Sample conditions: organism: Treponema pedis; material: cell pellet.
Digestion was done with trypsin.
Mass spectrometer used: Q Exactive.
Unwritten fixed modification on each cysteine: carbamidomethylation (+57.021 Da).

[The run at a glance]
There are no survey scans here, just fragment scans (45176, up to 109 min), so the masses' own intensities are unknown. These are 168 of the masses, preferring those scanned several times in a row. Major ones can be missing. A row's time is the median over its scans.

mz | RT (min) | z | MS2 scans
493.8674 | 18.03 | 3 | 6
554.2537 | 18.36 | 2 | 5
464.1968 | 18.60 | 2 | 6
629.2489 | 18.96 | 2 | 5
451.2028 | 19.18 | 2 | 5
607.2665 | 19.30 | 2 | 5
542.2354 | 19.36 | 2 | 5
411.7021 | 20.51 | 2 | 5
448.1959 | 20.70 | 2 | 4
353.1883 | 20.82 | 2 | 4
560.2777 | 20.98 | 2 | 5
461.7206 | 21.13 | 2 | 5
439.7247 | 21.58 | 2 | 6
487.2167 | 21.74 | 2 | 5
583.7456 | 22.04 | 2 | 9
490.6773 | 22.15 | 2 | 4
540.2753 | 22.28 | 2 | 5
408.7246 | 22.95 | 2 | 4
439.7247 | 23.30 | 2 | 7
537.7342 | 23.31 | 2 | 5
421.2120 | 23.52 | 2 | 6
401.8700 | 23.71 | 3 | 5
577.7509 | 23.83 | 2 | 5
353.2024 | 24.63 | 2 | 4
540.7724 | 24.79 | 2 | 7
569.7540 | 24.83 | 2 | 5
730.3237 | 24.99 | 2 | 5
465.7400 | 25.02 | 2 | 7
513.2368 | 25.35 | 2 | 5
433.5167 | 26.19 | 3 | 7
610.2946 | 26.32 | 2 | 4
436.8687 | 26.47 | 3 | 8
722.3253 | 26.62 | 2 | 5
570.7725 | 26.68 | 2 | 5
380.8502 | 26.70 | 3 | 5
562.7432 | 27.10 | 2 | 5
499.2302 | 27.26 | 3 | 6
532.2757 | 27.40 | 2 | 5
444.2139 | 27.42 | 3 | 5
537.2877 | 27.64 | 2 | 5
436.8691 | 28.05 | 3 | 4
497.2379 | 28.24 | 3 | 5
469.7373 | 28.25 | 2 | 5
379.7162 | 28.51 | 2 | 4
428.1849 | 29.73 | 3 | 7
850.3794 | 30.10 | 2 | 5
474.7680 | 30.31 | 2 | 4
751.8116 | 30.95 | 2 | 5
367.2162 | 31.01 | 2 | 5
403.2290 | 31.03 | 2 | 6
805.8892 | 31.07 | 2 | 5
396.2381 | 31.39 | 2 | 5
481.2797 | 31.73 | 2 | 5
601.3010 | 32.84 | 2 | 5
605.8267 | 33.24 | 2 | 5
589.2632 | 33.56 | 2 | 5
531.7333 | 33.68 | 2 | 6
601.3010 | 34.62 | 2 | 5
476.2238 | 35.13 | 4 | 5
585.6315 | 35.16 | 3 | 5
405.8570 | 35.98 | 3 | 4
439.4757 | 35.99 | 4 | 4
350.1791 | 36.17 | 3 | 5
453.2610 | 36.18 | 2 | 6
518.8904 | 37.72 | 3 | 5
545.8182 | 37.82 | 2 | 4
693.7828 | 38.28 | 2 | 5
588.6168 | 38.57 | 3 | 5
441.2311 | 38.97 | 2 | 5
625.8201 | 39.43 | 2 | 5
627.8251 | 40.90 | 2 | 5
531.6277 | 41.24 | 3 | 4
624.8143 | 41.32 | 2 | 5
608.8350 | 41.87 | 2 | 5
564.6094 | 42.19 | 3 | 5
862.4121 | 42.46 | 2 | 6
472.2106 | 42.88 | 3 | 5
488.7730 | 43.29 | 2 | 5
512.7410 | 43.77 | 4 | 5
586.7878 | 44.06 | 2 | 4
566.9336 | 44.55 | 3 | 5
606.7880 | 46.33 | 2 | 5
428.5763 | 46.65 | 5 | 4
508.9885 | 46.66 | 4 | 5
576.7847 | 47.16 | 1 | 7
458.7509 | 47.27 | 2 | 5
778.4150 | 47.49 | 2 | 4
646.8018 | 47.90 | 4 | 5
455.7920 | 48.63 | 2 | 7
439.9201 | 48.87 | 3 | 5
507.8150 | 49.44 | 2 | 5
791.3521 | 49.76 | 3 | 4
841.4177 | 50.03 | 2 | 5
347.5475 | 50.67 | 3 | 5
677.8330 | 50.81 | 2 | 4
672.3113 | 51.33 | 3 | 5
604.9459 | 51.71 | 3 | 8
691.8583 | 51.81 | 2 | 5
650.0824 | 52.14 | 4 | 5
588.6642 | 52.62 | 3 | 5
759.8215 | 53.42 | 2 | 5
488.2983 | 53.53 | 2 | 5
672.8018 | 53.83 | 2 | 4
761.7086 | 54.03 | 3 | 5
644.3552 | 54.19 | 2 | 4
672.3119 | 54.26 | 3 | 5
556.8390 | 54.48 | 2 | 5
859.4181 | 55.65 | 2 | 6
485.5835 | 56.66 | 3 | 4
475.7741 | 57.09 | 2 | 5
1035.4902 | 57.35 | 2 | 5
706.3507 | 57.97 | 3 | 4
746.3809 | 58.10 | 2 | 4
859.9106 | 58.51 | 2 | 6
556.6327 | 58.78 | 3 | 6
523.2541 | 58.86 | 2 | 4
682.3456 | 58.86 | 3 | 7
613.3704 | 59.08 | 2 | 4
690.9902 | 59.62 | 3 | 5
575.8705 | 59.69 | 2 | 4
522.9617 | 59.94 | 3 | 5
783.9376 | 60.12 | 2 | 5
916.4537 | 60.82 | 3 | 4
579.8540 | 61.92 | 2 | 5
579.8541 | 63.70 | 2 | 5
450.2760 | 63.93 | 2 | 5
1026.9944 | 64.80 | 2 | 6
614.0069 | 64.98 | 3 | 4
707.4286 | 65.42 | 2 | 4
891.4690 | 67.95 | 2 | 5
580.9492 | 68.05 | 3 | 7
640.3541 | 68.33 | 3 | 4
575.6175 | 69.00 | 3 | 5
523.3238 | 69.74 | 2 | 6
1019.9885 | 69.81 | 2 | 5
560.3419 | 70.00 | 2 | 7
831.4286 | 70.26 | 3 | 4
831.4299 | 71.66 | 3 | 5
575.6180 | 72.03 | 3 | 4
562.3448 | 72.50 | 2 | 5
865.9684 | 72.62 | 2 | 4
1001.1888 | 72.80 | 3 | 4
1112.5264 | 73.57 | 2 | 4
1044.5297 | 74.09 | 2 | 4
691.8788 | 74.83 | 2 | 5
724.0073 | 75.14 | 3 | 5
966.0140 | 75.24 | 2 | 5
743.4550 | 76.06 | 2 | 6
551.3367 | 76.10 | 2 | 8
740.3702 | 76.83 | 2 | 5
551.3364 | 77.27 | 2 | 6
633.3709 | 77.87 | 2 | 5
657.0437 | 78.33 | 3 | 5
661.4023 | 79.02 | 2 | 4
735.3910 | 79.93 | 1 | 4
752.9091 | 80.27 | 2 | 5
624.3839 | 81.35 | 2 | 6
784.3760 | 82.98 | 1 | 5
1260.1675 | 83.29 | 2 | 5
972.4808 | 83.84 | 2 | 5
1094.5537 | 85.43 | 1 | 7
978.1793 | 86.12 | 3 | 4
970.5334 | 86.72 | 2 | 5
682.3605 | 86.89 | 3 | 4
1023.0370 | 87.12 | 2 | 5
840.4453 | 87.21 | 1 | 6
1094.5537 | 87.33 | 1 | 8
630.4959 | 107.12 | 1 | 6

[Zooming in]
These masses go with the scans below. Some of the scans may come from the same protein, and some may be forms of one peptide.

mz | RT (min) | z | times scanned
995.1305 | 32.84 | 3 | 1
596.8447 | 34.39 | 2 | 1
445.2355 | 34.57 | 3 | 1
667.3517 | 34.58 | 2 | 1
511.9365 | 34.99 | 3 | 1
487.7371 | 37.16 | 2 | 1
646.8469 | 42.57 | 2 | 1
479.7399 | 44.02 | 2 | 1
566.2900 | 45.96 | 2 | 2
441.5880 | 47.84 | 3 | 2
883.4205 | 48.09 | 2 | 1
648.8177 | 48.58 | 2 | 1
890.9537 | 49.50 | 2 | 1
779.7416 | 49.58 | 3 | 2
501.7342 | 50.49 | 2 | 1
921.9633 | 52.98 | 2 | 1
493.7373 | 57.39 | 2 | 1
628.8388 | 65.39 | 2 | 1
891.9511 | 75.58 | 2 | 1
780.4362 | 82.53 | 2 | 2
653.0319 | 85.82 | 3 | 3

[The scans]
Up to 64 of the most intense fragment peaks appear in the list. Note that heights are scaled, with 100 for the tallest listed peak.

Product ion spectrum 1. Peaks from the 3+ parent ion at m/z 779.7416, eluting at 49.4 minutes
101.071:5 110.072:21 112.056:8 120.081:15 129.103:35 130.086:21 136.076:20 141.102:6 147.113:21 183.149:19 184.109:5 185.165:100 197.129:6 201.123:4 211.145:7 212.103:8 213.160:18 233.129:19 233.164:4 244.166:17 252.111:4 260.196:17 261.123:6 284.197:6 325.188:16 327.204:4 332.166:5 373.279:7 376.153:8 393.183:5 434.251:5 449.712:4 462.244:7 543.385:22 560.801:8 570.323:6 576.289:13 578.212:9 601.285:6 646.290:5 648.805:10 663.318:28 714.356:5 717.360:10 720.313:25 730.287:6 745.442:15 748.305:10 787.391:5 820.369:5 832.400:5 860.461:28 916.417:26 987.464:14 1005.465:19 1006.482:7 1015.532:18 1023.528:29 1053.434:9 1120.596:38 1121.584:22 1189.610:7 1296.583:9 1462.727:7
First choice: LVPNLHNSPSSAPYDSDGLLLK - 0.99
Ions assigned: immonium H 110.07 | y1-H2O 129.10 | y1-NH3 130.09 | immonium Y 136.08 | y1 147.11 | int PN-CO 184.11 | a2 185.17 | int VP 197.13 | int PN 212.10 | b2 213.16 | int PY-CO 233.13 | int HN 252.11 | y2 260.20 | int PY 261.12 | int GLL 284.20 | int PNL 325.19 | y3 373.28 | int PNLH 462.24 | y5 543.39 | y10 2+ 560.80 | int PNLHN 576.29 | int PNLHNS 663.32 | y7 745.44 | y16 2+ 832.40 | y8 860.46 | y9 1023.53 | y10 1120.60 | y14 1462.73

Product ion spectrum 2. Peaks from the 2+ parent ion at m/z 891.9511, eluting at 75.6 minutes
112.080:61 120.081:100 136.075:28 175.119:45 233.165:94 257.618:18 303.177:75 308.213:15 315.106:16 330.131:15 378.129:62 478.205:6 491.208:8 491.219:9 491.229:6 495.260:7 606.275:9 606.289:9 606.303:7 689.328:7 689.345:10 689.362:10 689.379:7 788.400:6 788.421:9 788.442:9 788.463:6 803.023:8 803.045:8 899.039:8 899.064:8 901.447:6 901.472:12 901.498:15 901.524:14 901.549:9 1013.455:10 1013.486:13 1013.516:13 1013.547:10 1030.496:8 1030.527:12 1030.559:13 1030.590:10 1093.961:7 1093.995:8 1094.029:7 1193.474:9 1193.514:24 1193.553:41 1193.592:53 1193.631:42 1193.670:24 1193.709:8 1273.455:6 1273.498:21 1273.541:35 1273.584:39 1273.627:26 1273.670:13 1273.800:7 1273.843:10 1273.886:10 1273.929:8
First choice: IFDDVYELVNGLTER - 0.99
Ions assigned: immonium F 120.08 | immonium Y 136.08 | y1 175.12 | a2 233.17 | int DDV 330.13 | int FDD 378.13 | b4 491.22 | y6 689.36 | y7 788.42 | y8 901.50 | y9-NH3 1013.52 | y9 1030.56 | y10 1193.63

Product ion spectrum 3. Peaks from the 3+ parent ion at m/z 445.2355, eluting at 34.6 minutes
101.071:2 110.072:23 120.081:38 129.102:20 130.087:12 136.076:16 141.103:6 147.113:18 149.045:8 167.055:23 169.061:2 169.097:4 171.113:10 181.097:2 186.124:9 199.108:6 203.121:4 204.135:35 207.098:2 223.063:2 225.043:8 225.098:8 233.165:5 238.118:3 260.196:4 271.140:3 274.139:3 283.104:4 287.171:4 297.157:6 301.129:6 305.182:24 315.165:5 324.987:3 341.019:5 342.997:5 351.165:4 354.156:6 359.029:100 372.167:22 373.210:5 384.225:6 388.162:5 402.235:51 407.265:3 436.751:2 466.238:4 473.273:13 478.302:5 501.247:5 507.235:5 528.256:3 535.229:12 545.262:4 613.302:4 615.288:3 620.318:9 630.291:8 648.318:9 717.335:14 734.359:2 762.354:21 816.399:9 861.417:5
First choice: FSHYLNVAPTGK - 0.99
Ions assigned: immonium H 110.07 | immonium F 120.08 | y1-H2O 129.10 | y1-NH3 130.09 | immonium Y 136.08 | int AP-CO 141.10 | y1 147.11 | int AP 169.10 | int VA 171.11 | int PT-H2O 181.10 | y2-H2O 186.12 | int PT 199.11 | y2 204.14 | int SH 225.10 | y3-H2O 287.17 | int HY 301.13 | y3 305.18 | b3-H2O 354.16 | b3 372.17 | y4-H2O 384.23 | int SHY 388.16 | y4 402.24 | y5 473.27 | int SHYL 501.25 | a4 507.24 | int HYLN 528.26 | b4 535.23 | a5 620.32 | b5 648.32 | a6 734.36 | b6 762.35 | b7 861.42

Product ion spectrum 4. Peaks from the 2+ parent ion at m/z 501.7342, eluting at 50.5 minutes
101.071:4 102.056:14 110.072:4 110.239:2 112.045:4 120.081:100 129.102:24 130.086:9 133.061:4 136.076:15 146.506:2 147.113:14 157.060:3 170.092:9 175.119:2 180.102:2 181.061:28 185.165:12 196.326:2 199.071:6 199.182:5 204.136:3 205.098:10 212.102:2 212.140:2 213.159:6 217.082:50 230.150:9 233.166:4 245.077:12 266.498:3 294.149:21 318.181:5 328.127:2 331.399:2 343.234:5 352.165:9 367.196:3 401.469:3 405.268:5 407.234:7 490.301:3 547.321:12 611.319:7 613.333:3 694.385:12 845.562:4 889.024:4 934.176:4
First choice: DEFGFLM[Oxidation]K - 0.99
Ions assigned: immonium E 102.06 | immonium F 120.08 | y1-H2O 129.10 | y1-NH3 130.09 | y1 147.11 | int FG 205.10 | a2 217.08 | y2-CH4SO 230.15 | b2 245.08 | y2 294.15 | int GFL 318.18 | y3-CH4SO 343.23 | int FGF 352.17 | y3 407.23 | y4-CH4SO 490.30 | y5-CH4SO 547.32 | y5 611.32

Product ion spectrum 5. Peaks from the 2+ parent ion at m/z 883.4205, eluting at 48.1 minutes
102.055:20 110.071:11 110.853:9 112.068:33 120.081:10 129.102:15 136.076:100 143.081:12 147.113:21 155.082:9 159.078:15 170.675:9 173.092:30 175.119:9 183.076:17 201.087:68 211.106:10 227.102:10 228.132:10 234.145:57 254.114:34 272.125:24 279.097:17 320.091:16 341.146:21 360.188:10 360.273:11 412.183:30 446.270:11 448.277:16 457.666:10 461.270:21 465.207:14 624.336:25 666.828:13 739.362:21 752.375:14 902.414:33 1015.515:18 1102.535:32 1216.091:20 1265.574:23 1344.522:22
First choice: EAAASAYSLYDYNISK - 0.99
Ions assigned: a1 102.06 | y1-H2O 129.10 | immonium Y 136.08 | int AA 143.08 | y1 147.11 | int AS 159.08 | a2 173.09 | b2-H2O 183.08 | b2 201.09 | int NI 228.13 | y2 234.15 | b3-H2O 254.11 | b3 272.13 | int YD 279.10 | b5-H2O 412.18 | y4 461.27 | y5 624.34 | y6 739.36 | y7 902.41 | y8 1015.52 | y9 1102.54

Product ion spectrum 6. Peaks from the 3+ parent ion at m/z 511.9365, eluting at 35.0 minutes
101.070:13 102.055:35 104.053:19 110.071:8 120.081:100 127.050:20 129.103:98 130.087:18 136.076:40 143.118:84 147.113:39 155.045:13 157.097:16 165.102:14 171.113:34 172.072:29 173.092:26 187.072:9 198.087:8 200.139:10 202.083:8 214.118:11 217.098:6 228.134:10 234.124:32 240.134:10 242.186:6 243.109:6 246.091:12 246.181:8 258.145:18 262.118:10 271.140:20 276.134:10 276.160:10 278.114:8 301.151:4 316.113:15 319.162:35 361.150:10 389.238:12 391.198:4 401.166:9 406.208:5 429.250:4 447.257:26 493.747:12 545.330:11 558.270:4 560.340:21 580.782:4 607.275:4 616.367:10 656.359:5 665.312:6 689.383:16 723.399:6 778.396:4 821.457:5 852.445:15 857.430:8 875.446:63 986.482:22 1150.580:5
First choice: LGVNFQGEEIKGDK - 0.99
Ions assigned: immonium Q 101.07 | immonium E 102.06 | immonium F 120.08 | y1-H2O 129.10 | y1-NH3 130.09 | a2 143.12 | y1 147.11 | int GV 157.10 | b2 171.11 | int GE 187.07 | int VN 214.12 | int NF-CO 234.12 | a3 242.19 | int NF 262.12 | int GVN 271.14 | int FQ 276.13 | y3-H2O 301.15 | int GEE 316.11 | y3 319.16 | y4-H2O 429.25 | y4 447.26 | y9-NH3 2+ 493.75 | y5 560.34 | y6 689.38 | y8-H2O 857.43 | y8 875.45 | y9-NH3 986.48 | y10 1150.58

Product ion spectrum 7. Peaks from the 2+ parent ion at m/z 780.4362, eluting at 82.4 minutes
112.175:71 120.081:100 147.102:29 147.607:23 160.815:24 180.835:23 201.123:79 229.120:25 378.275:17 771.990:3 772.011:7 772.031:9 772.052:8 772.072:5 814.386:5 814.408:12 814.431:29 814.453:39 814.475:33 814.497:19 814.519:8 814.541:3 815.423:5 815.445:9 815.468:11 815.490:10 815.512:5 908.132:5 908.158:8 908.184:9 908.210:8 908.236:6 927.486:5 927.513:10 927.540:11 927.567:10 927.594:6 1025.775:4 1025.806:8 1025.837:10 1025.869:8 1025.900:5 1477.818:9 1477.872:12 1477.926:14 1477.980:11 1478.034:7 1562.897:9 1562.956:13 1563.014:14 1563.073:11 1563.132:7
First choice: unknown

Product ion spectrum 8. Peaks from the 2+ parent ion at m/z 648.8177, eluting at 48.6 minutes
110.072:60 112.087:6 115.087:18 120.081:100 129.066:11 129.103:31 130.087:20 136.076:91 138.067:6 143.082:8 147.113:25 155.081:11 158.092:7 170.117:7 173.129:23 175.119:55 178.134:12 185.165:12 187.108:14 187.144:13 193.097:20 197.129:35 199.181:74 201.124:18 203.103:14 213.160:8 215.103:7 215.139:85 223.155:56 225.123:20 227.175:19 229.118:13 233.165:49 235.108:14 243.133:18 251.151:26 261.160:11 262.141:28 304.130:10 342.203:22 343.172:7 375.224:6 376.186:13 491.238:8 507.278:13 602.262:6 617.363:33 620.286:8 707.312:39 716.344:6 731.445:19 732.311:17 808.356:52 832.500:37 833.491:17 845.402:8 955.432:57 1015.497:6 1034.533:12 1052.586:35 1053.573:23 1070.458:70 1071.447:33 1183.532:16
First choice: ILDFTSEMANR - 0.99
Ions assigned: immonium R-NH3 112.09 | immonium F 120.08 | y1-NH3 158.09 | y1 175.12 | a2 199.18 | b2 227.18 | b3 342.20 | y3-NH3 343.17 | int LDF 376.19 | y4 491.24 | y5-H2O 602.26 | y5 620.29 | y6 707.31 | y7 808.36 | y8 955.43 | y9 1070.46 | y10 1183.53

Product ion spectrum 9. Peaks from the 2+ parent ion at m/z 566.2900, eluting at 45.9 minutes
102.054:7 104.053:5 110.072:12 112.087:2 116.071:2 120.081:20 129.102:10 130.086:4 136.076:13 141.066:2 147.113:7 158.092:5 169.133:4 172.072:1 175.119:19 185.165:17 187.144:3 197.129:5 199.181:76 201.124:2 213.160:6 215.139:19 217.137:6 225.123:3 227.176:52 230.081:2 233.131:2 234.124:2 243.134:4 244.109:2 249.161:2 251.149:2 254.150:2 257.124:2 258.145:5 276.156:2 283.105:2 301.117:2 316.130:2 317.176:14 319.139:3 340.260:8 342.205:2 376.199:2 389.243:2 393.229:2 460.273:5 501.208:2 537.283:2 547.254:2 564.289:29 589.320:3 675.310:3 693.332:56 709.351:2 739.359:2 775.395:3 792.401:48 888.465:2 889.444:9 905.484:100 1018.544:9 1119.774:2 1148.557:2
First choice: ELGGWEALEK - 0.90
Ions assigned: a1 102.05 | y1-H2O 129.10 | y1-NH3 130.09 | y1 147.11 | a2 215.14 | b2-H2O 225.12 | b2 243.13 | y2-H2O 258.15 | y2 276.16 | y3 389.24 | y4 460.27 | y5 589.32 | y6 775.40 | y8 889.44
Likely interfering peptide: IILVEGNFAR (2+), giving y1 175.12 | b2 227.18 | b3 340.26 | y5 564.29 | y6 693.33 | y7 792.40 | y8 905.48

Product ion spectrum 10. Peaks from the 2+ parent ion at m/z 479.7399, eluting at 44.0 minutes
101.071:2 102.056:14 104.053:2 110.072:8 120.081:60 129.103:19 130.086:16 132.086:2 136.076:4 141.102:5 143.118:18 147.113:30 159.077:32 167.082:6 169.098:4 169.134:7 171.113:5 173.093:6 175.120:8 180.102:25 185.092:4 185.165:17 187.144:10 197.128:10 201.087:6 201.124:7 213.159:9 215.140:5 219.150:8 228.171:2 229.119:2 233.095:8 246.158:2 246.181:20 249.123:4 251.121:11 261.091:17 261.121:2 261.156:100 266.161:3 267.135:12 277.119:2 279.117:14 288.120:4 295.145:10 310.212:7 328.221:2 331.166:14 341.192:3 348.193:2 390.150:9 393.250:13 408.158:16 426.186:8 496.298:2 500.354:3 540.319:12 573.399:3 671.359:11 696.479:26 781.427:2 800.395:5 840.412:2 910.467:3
First choice: SAEMFFVK - 0.99
Ions assigned: immonium E 102.06 | immonium M 104.05 | immonium F 120.08 | y1-H2O 129.10 | y1-NH3 130.09 | y1 147.11 | b2 159.08 | y2-H2O 228.17 | y2 246.18 | b3 288.12 | int EMF-H2O 390.15 | y3 393.25 | int EMF 408.16 | int MFF 426.19 | y4 540.32 | y5 671.36 | y6 800.40

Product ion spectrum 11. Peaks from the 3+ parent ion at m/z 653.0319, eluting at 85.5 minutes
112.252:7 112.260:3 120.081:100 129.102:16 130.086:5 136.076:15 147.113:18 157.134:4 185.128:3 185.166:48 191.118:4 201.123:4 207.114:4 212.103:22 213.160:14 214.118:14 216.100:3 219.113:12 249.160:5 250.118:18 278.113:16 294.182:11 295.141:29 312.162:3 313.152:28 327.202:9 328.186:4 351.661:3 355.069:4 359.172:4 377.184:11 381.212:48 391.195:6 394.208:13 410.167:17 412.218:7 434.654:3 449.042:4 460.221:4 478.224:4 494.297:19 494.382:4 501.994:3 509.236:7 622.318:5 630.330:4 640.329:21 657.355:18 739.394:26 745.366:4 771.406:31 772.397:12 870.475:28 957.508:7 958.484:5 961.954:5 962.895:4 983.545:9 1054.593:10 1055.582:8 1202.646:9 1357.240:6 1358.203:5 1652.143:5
First choice: none found

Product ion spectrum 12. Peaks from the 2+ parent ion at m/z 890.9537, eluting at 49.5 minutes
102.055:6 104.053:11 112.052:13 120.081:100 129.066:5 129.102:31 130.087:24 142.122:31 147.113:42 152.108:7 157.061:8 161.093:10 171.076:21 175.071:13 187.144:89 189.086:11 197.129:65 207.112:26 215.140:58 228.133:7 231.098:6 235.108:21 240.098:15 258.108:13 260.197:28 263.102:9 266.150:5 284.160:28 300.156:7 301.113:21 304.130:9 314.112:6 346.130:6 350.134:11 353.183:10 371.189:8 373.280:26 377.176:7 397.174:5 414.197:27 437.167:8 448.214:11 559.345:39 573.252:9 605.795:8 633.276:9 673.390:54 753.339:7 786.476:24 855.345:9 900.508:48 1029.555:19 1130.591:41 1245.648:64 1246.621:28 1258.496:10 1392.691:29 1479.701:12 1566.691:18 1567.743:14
First choice: ITSSFDTENLNGELIK - 0.99
Ions assigned: immonium E 102.06 | immonium F 120.08 | y1-H2O 129.10 | y1-NH3 130.09 | y1 147.11 | int SS-H2O 157.06 | int TS-CO 161.09 | int TS-H2O 171.08 | int SS 175.07 | a2 187.14 | int TS 189.09 | b2-H2O 197.13 | int SF-CO 207.11 | b2 215.14 | int NL 228.13 | int TE 231.10 | int SF 235.11 | y2 260.20 | int FD 263.10 | b3-H2O 284.16 | int GEL 300.16 | int NGE 301.11 | int SFD 350.13 | b4-H2O 371.19 | y3 373.28 | int LNGE 414.20 | int SSFD 437.17 | y5 559.35 | b6-H2O 633.28 | y6 673.39 | y7 786.48 | y8 900.51 | y9 1029.56 | y10 1130.59 | y11 1245.65 | y12 1392.69

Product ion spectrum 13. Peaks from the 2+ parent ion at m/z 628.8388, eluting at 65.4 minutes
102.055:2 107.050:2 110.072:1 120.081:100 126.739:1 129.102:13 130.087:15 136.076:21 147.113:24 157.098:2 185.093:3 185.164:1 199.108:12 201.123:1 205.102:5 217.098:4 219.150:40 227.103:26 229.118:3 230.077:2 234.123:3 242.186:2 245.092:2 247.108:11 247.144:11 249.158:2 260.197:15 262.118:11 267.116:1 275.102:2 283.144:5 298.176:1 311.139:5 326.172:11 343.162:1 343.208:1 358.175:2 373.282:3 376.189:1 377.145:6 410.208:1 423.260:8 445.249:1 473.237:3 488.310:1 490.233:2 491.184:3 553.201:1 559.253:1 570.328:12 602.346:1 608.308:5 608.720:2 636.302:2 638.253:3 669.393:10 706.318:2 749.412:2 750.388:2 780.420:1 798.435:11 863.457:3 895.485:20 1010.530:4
First choice: FVFNFNDIIK - 0.99
Ions assigned: immonium F 120.08 | y1-H2O 129.10 | y1-NH3 130.09 | y1 147.11 | int DI-CO 201.12 | a2 219.15 | int DI 229.12 | int ND 230.08 | int FN-CO 234.12 | y2-H2O 242.19 | b2 247.14 | y2 260.20 | int FN 262.12 | int NDI 343.16 | y3 373.28 | int FND 377.15 | y4 488.31 | int FNDI 490.23 | y5 602.35 | y6 749.41 | y7 863.46 | y8 1010.53

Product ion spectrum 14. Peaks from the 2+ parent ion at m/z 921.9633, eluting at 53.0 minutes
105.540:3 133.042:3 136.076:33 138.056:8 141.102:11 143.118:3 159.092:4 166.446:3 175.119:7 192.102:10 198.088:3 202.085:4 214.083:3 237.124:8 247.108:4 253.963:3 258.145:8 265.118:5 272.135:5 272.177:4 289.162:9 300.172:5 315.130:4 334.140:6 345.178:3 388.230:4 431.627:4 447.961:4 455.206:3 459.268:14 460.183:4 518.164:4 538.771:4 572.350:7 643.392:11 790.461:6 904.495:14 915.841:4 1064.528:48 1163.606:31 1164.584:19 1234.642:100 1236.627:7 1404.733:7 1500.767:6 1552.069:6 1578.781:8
First choice: YTSSGIAVCNFAIAVNR - 0.99
Ions assigned: immonium C(cam) 133.04 | immonium Y 136.08 | y1 175.12 | a2 237.12 | b2-H2O 247.11 | int SGI 258.15 | b2 265.12 | y2-NH3 272.14 | y2 289.16 | b3-H2O 334.14 | int SSGI 345.18 | y3 388.23 | y4 459.27 | y5 572.35 | y6 643.39 | y7 790.46 | y8 904.50 | y9 1064.53 | y10 1163.61 | y11 1234.64 | y13 1404.73 | y15 1578.78

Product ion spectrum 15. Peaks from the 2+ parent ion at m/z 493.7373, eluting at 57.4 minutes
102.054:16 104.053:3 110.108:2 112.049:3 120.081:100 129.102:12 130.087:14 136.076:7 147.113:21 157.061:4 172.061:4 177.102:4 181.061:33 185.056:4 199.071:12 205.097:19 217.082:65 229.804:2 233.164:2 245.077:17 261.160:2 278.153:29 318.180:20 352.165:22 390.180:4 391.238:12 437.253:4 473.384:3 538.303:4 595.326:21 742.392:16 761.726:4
Relative to scan 4, this peptide measures about 15.99 Da lighter. Shared peaks include that scan's b2 and y1. Shifted by that mass: that scan's y2 to 278.15, y3 to 391.24, y5 to 595.33.
First choice: DEFGFLMK - 0.99
Ions assigned: immonium E 102.05 | immonium M 104.05 | immonium F 120.08 | y1-H2O 129.10 | y1-NH3 130.09 | y1 147.11 | int FG-CO 177.10 | int FG 205.10 | a2 217.08 | int FL-CO 233.16 | b2 245.08 | int FL 261.16 | y2 278.15 | int GFL 318.18 | int FGF 352.17 | y3 391.24 | y4 538.30 | y5 595.33 | y6 742.39

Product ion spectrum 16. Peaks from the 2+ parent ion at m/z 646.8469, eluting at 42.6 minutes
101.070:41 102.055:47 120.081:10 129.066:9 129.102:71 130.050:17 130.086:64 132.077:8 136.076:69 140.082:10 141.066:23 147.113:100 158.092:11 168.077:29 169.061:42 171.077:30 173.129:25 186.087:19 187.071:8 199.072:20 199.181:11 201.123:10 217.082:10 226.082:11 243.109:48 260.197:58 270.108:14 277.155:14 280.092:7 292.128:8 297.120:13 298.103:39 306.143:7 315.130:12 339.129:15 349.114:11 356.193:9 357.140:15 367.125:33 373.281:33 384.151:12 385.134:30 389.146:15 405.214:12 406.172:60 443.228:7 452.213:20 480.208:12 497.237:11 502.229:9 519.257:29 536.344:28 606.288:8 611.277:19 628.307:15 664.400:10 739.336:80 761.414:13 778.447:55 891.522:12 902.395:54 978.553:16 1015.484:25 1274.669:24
First choice: QGESLNQYLIK - 0.99
Ions assigned: a1 101.07 | immonium E 102.06 | y1-H2O 129.10 | y1-NH3 130.09 | immonium Y 136.08 | y1 147.11 | a2 158.09 | b2-H2O 168.08 | b2-NH3 169.06 | int SL-CO 173.13 | b2 186.09 | int GE 187.07 | int ES-H2O 199.07 | int SL 201.12 | int ES 217.08 | int NQ 243.11 | y2 260.20 | int YL 277.16 | int QY 292.13 | b3-H2O 297.12 | b3-NH3 298.10 | b3 315.13 | int LNQ 356.19 | y3 373.28 | b4-H2O 384.15 | b4-NH3 385.13 | int QYL 405.21 | int NQY 406.17 | int SLNQ 443.23 | b5-H2O 497.24 | int LNQY 519.26 | y4 536.34 | b6-H2O 611.28 | y5 664.40 | b7-H2O 739.34 | y6-NH3 761.41 | y6 778.45 | y7 891.52 | b8-H2O 902.40 | y8 978.55 | b9-H2O 1015.48

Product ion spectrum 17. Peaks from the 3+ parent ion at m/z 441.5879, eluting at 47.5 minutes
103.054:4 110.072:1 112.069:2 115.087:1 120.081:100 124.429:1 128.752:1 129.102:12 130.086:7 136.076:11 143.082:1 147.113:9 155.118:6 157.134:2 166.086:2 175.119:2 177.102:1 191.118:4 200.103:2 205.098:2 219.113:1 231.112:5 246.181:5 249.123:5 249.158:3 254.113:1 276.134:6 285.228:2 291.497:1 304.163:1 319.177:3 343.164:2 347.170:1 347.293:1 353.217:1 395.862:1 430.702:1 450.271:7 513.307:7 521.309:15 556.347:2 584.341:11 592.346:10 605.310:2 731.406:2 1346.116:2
First choice: KIEAAAFAAGFVK - 0.99
Ions assigned: int AA-CO 115.09 | immonium F 120.08 | y1-H2O 129.10 | y1-NH3 130.09 | int AA 143.08 | y1 147.11 | int GF-CO 177.10 | int AF-CO 191.12 | int AAG 200.10 | int GF 205.10 | int AF 219.11 | y2 246.18 | int AGF 276.13 | int EAAA 343.16 | int FAAG 347.17 | b3-H2O 353.22 | y4 450.27 | b5 513.31 | y5 521.31 | a6 556.35 | b6 584.34 | y6 592.35 | b7 731.41

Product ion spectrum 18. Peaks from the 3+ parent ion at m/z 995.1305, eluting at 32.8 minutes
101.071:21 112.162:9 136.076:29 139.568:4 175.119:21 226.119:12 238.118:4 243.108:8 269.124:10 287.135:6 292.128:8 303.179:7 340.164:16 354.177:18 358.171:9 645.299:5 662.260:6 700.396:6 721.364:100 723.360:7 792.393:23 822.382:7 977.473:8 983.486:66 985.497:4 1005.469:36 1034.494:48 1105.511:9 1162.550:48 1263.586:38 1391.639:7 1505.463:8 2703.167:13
First choice: QGTAPQQAGYGNQQYQTGAGGQAPSAYQR - 0.90
Ions assigned: a1 101.07 | immonium Y 136.08 | y1 175.12 | int PQ 226.12 | int NQ 243.11 | b3-H2O 269.12 | b3 287.14 | int QY 292.13 | y2 303.18 | b4-H2O 340.16 | int PQQ 354.18 | b4 358.17 | int PQQAGY 645.30 | y6 721.36 | y7 792.39 | b9-NH3 822.38 | y9 977.47 | y10 1034.49 | y11 1105.51 | y12 1162.55 | y13 1263.59 | y14 1391.64

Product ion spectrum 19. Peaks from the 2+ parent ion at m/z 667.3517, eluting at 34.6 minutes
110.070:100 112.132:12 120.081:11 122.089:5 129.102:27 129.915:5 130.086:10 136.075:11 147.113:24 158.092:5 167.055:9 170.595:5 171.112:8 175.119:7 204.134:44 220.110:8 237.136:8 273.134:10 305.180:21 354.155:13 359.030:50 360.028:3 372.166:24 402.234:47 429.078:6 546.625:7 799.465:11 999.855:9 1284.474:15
Same neutral mass as scan 3, at another charge and at about the same time. Recurring here: that scan's b3, y1, y2, y3 and y4.
First choice: FSHYLNVAPTGK - 0.99
Ions assigned: immonium H 110.07 | immonium F 120.08 | y1-H2O 129.10 | y1-NH3 130.09 | immonium Y 136.08 | y1 147.11 | int VA 171.11 | y2 204.13 | y3 305.18 | b3-H2O 354.16 | b3 372.17 | y4 402.23 | y8 799.47

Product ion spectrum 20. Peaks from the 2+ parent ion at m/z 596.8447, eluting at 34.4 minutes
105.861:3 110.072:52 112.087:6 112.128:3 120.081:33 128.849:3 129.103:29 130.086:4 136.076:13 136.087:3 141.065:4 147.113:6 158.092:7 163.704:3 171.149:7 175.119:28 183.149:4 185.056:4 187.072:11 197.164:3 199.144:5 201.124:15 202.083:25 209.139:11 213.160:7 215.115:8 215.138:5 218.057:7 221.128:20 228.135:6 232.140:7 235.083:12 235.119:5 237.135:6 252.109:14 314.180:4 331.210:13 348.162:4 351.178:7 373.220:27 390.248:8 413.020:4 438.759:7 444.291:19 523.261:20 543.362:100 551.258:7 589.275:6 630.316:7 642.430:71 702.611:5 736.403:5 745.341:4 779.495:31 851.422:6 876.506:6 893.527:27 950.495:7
First choice: ADINHVVLVGR - 0.99
Ions assigned: immonium H 110.07 | immonium R-NH3 112.09 | y1-NH3 158.09 | int VV-CO 171.15 | y1 175.12 | b2 187.07 | int VV 199.14 | int HV-CO 209.14 | int VL 213.16 | y2-NH3 215.12 | int IN 228.14 | y2 232.14 | int HV 237.14 | int NH 252.11 | y3-NH3 314.18 | y3 331.21 | int NHV 351.18 | y7 2+ 390.25 | y8-NH3 2+ 438.76 | y4 444.29 | a5 523.26 | y5 543.36 | b5 551.26 | y6 642.43 | y7 779.50 | y8-NH3 876.51 | y8 893.53

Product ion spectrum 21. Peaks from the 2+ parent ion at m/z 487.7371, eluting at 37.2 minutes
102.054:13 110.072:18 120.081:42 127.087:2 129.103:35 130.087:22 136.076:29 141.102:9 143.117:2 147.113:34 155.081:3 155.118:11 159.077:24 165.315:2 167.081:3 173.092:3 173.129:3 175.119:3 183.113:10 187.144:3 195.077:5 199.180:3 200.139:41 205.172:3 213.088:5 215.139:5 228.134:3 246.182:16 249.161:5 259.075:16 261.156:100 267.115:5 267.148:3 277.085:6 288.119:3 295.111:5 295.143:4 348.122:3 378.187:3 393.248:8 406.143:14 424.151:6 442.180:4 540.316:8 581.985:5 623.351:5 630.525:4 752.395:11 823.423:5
Compared with scan 10, the neutral mass is about 15.99 Da heavier. Recurring here: scan 10's b2, b3, y1, y2, y3 and y4.
First choice: SAEM[Oxidation]FFVK - 0.99
Ions assigned: immonium E 102.05 | immonium F 120.08 | y1-H2O 129.10 | y1-NH3 130.09 | y1 147.11 | b2 159.08 | y2 246.18 | b3 288.12 | int AEM[Oxidation] 348.12 | y3 393.25 | int EM[Oxidation]F-H2O 406.14 | int EM[Oxidation]F 424.15 | int M[Oxidation]FF 442.18 | y4 540.32 | y5-CH4SO 623.35 | y6-CH4SO 752.40

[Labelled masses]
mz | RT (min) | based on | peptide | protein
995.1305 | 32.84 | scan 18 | QGTAPQQAGYGNQQYQTGAGGQAPSAYQR | ssb
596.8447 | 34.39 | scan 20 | ADINHVVLVGR | ssb
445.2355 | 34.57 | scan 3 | FSHYLNVAPTGK | Modulator of DNA gyrase (S5ZPD5)
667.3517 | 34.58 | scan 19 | FSHYLNVAPTGK | Modulator of DNA gyrase (S5ZPD5)
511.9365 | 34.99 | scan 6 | LGVNFQGEEIKGDK | Modulator of DNA gyrase (S5ZPD5)
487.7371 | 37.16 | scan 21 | SAEM[Oxidation]FFVK | Modulator of DNA gyrase (S5ZPD5)
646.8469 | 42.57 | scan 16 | QGESLNQYLIK | ssb
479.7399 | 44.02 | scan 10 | SAEMFFVK | Modulator of DNA gyrase (S5ZPD5)
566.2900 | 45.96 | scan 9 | ELGGWEALEK | Alpha-amylase (S5ZRJ3)
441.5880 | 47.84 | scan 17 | KIEAAAFAAGFVK | Modulator of DNA gyrase (S5ZPD5)
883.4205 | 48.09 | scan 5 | EAAASAYSLYDYNISK | Alpha-amylase (S5ZRJ3)
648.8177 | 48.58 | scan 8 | ILDFTSEMANR | Methyl-accepting chemotaxis protein (S5ZYC2)
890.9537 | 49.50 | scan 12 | ITSSFDTENLNGELIK | Modulator of DNA gyrase (S5ZPD5)
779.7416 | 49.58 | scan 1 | LVPNLHNSPSSAPYDSDGLLLK | Modulator of DNA gyrase (S5ZPD5)
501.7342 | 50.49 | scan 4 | DEFGFLM[Oxidation]K | Methyl-accepting chemotaxis protein (S5ZYC2)
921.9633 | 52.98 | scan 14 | YTSSGIAVCNFAIAVNR | ssb
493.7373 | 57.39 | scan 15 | DEFGFLMK | Methyl-accepting chemotaxis protein (S5ZYC2)
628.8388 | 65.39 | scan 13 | FVFNFNDIIK | Alpha-amylase (S5ZRJ3)
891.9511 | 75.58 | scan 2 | IFDDVYELVNGLTER | Methyl-accepting chemotaxis protein (S5ZYC2)
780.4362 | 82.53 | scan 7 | unlabelled | -
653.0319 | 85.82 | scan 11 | unlabelled | -

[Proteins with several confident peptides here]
- Scans 1, 3, 6, 10, 12, 17, 19 and 21: 6 peptides of Modulator of DNA gyrase (TPE_2008, S5ZPD5, Treponema pedis). These scans cover residues 26-33, 82-94, 111-126, 261-274, 279-300 and 319-330 of its 431 residues.
- Scans 2, 4, 8 and 15: 3 peptides of Methyl-accepting chemotaxis protein (TPE_0542, S5ZYC2, Treponema pedis). These scans cover residues 245-255, 268-275 and 504-518 of its 622 residues.
- Scans 5, 9 and 13: 3 peptides of Alpha-amylase (TPE_0144, S5ZRJ3, Treponema pedis). These scans cover residues 46-55 and 369-394 of its 1174 residues.
- Scans 14, 16, 18 and 20: 4 peptides of Single-stranded DNA-binding protein (ssb, S6A3X9, Treponema pedis). These scans cover residues 2-12, 21-37, 60-70 and 121-149 of its 174 residues.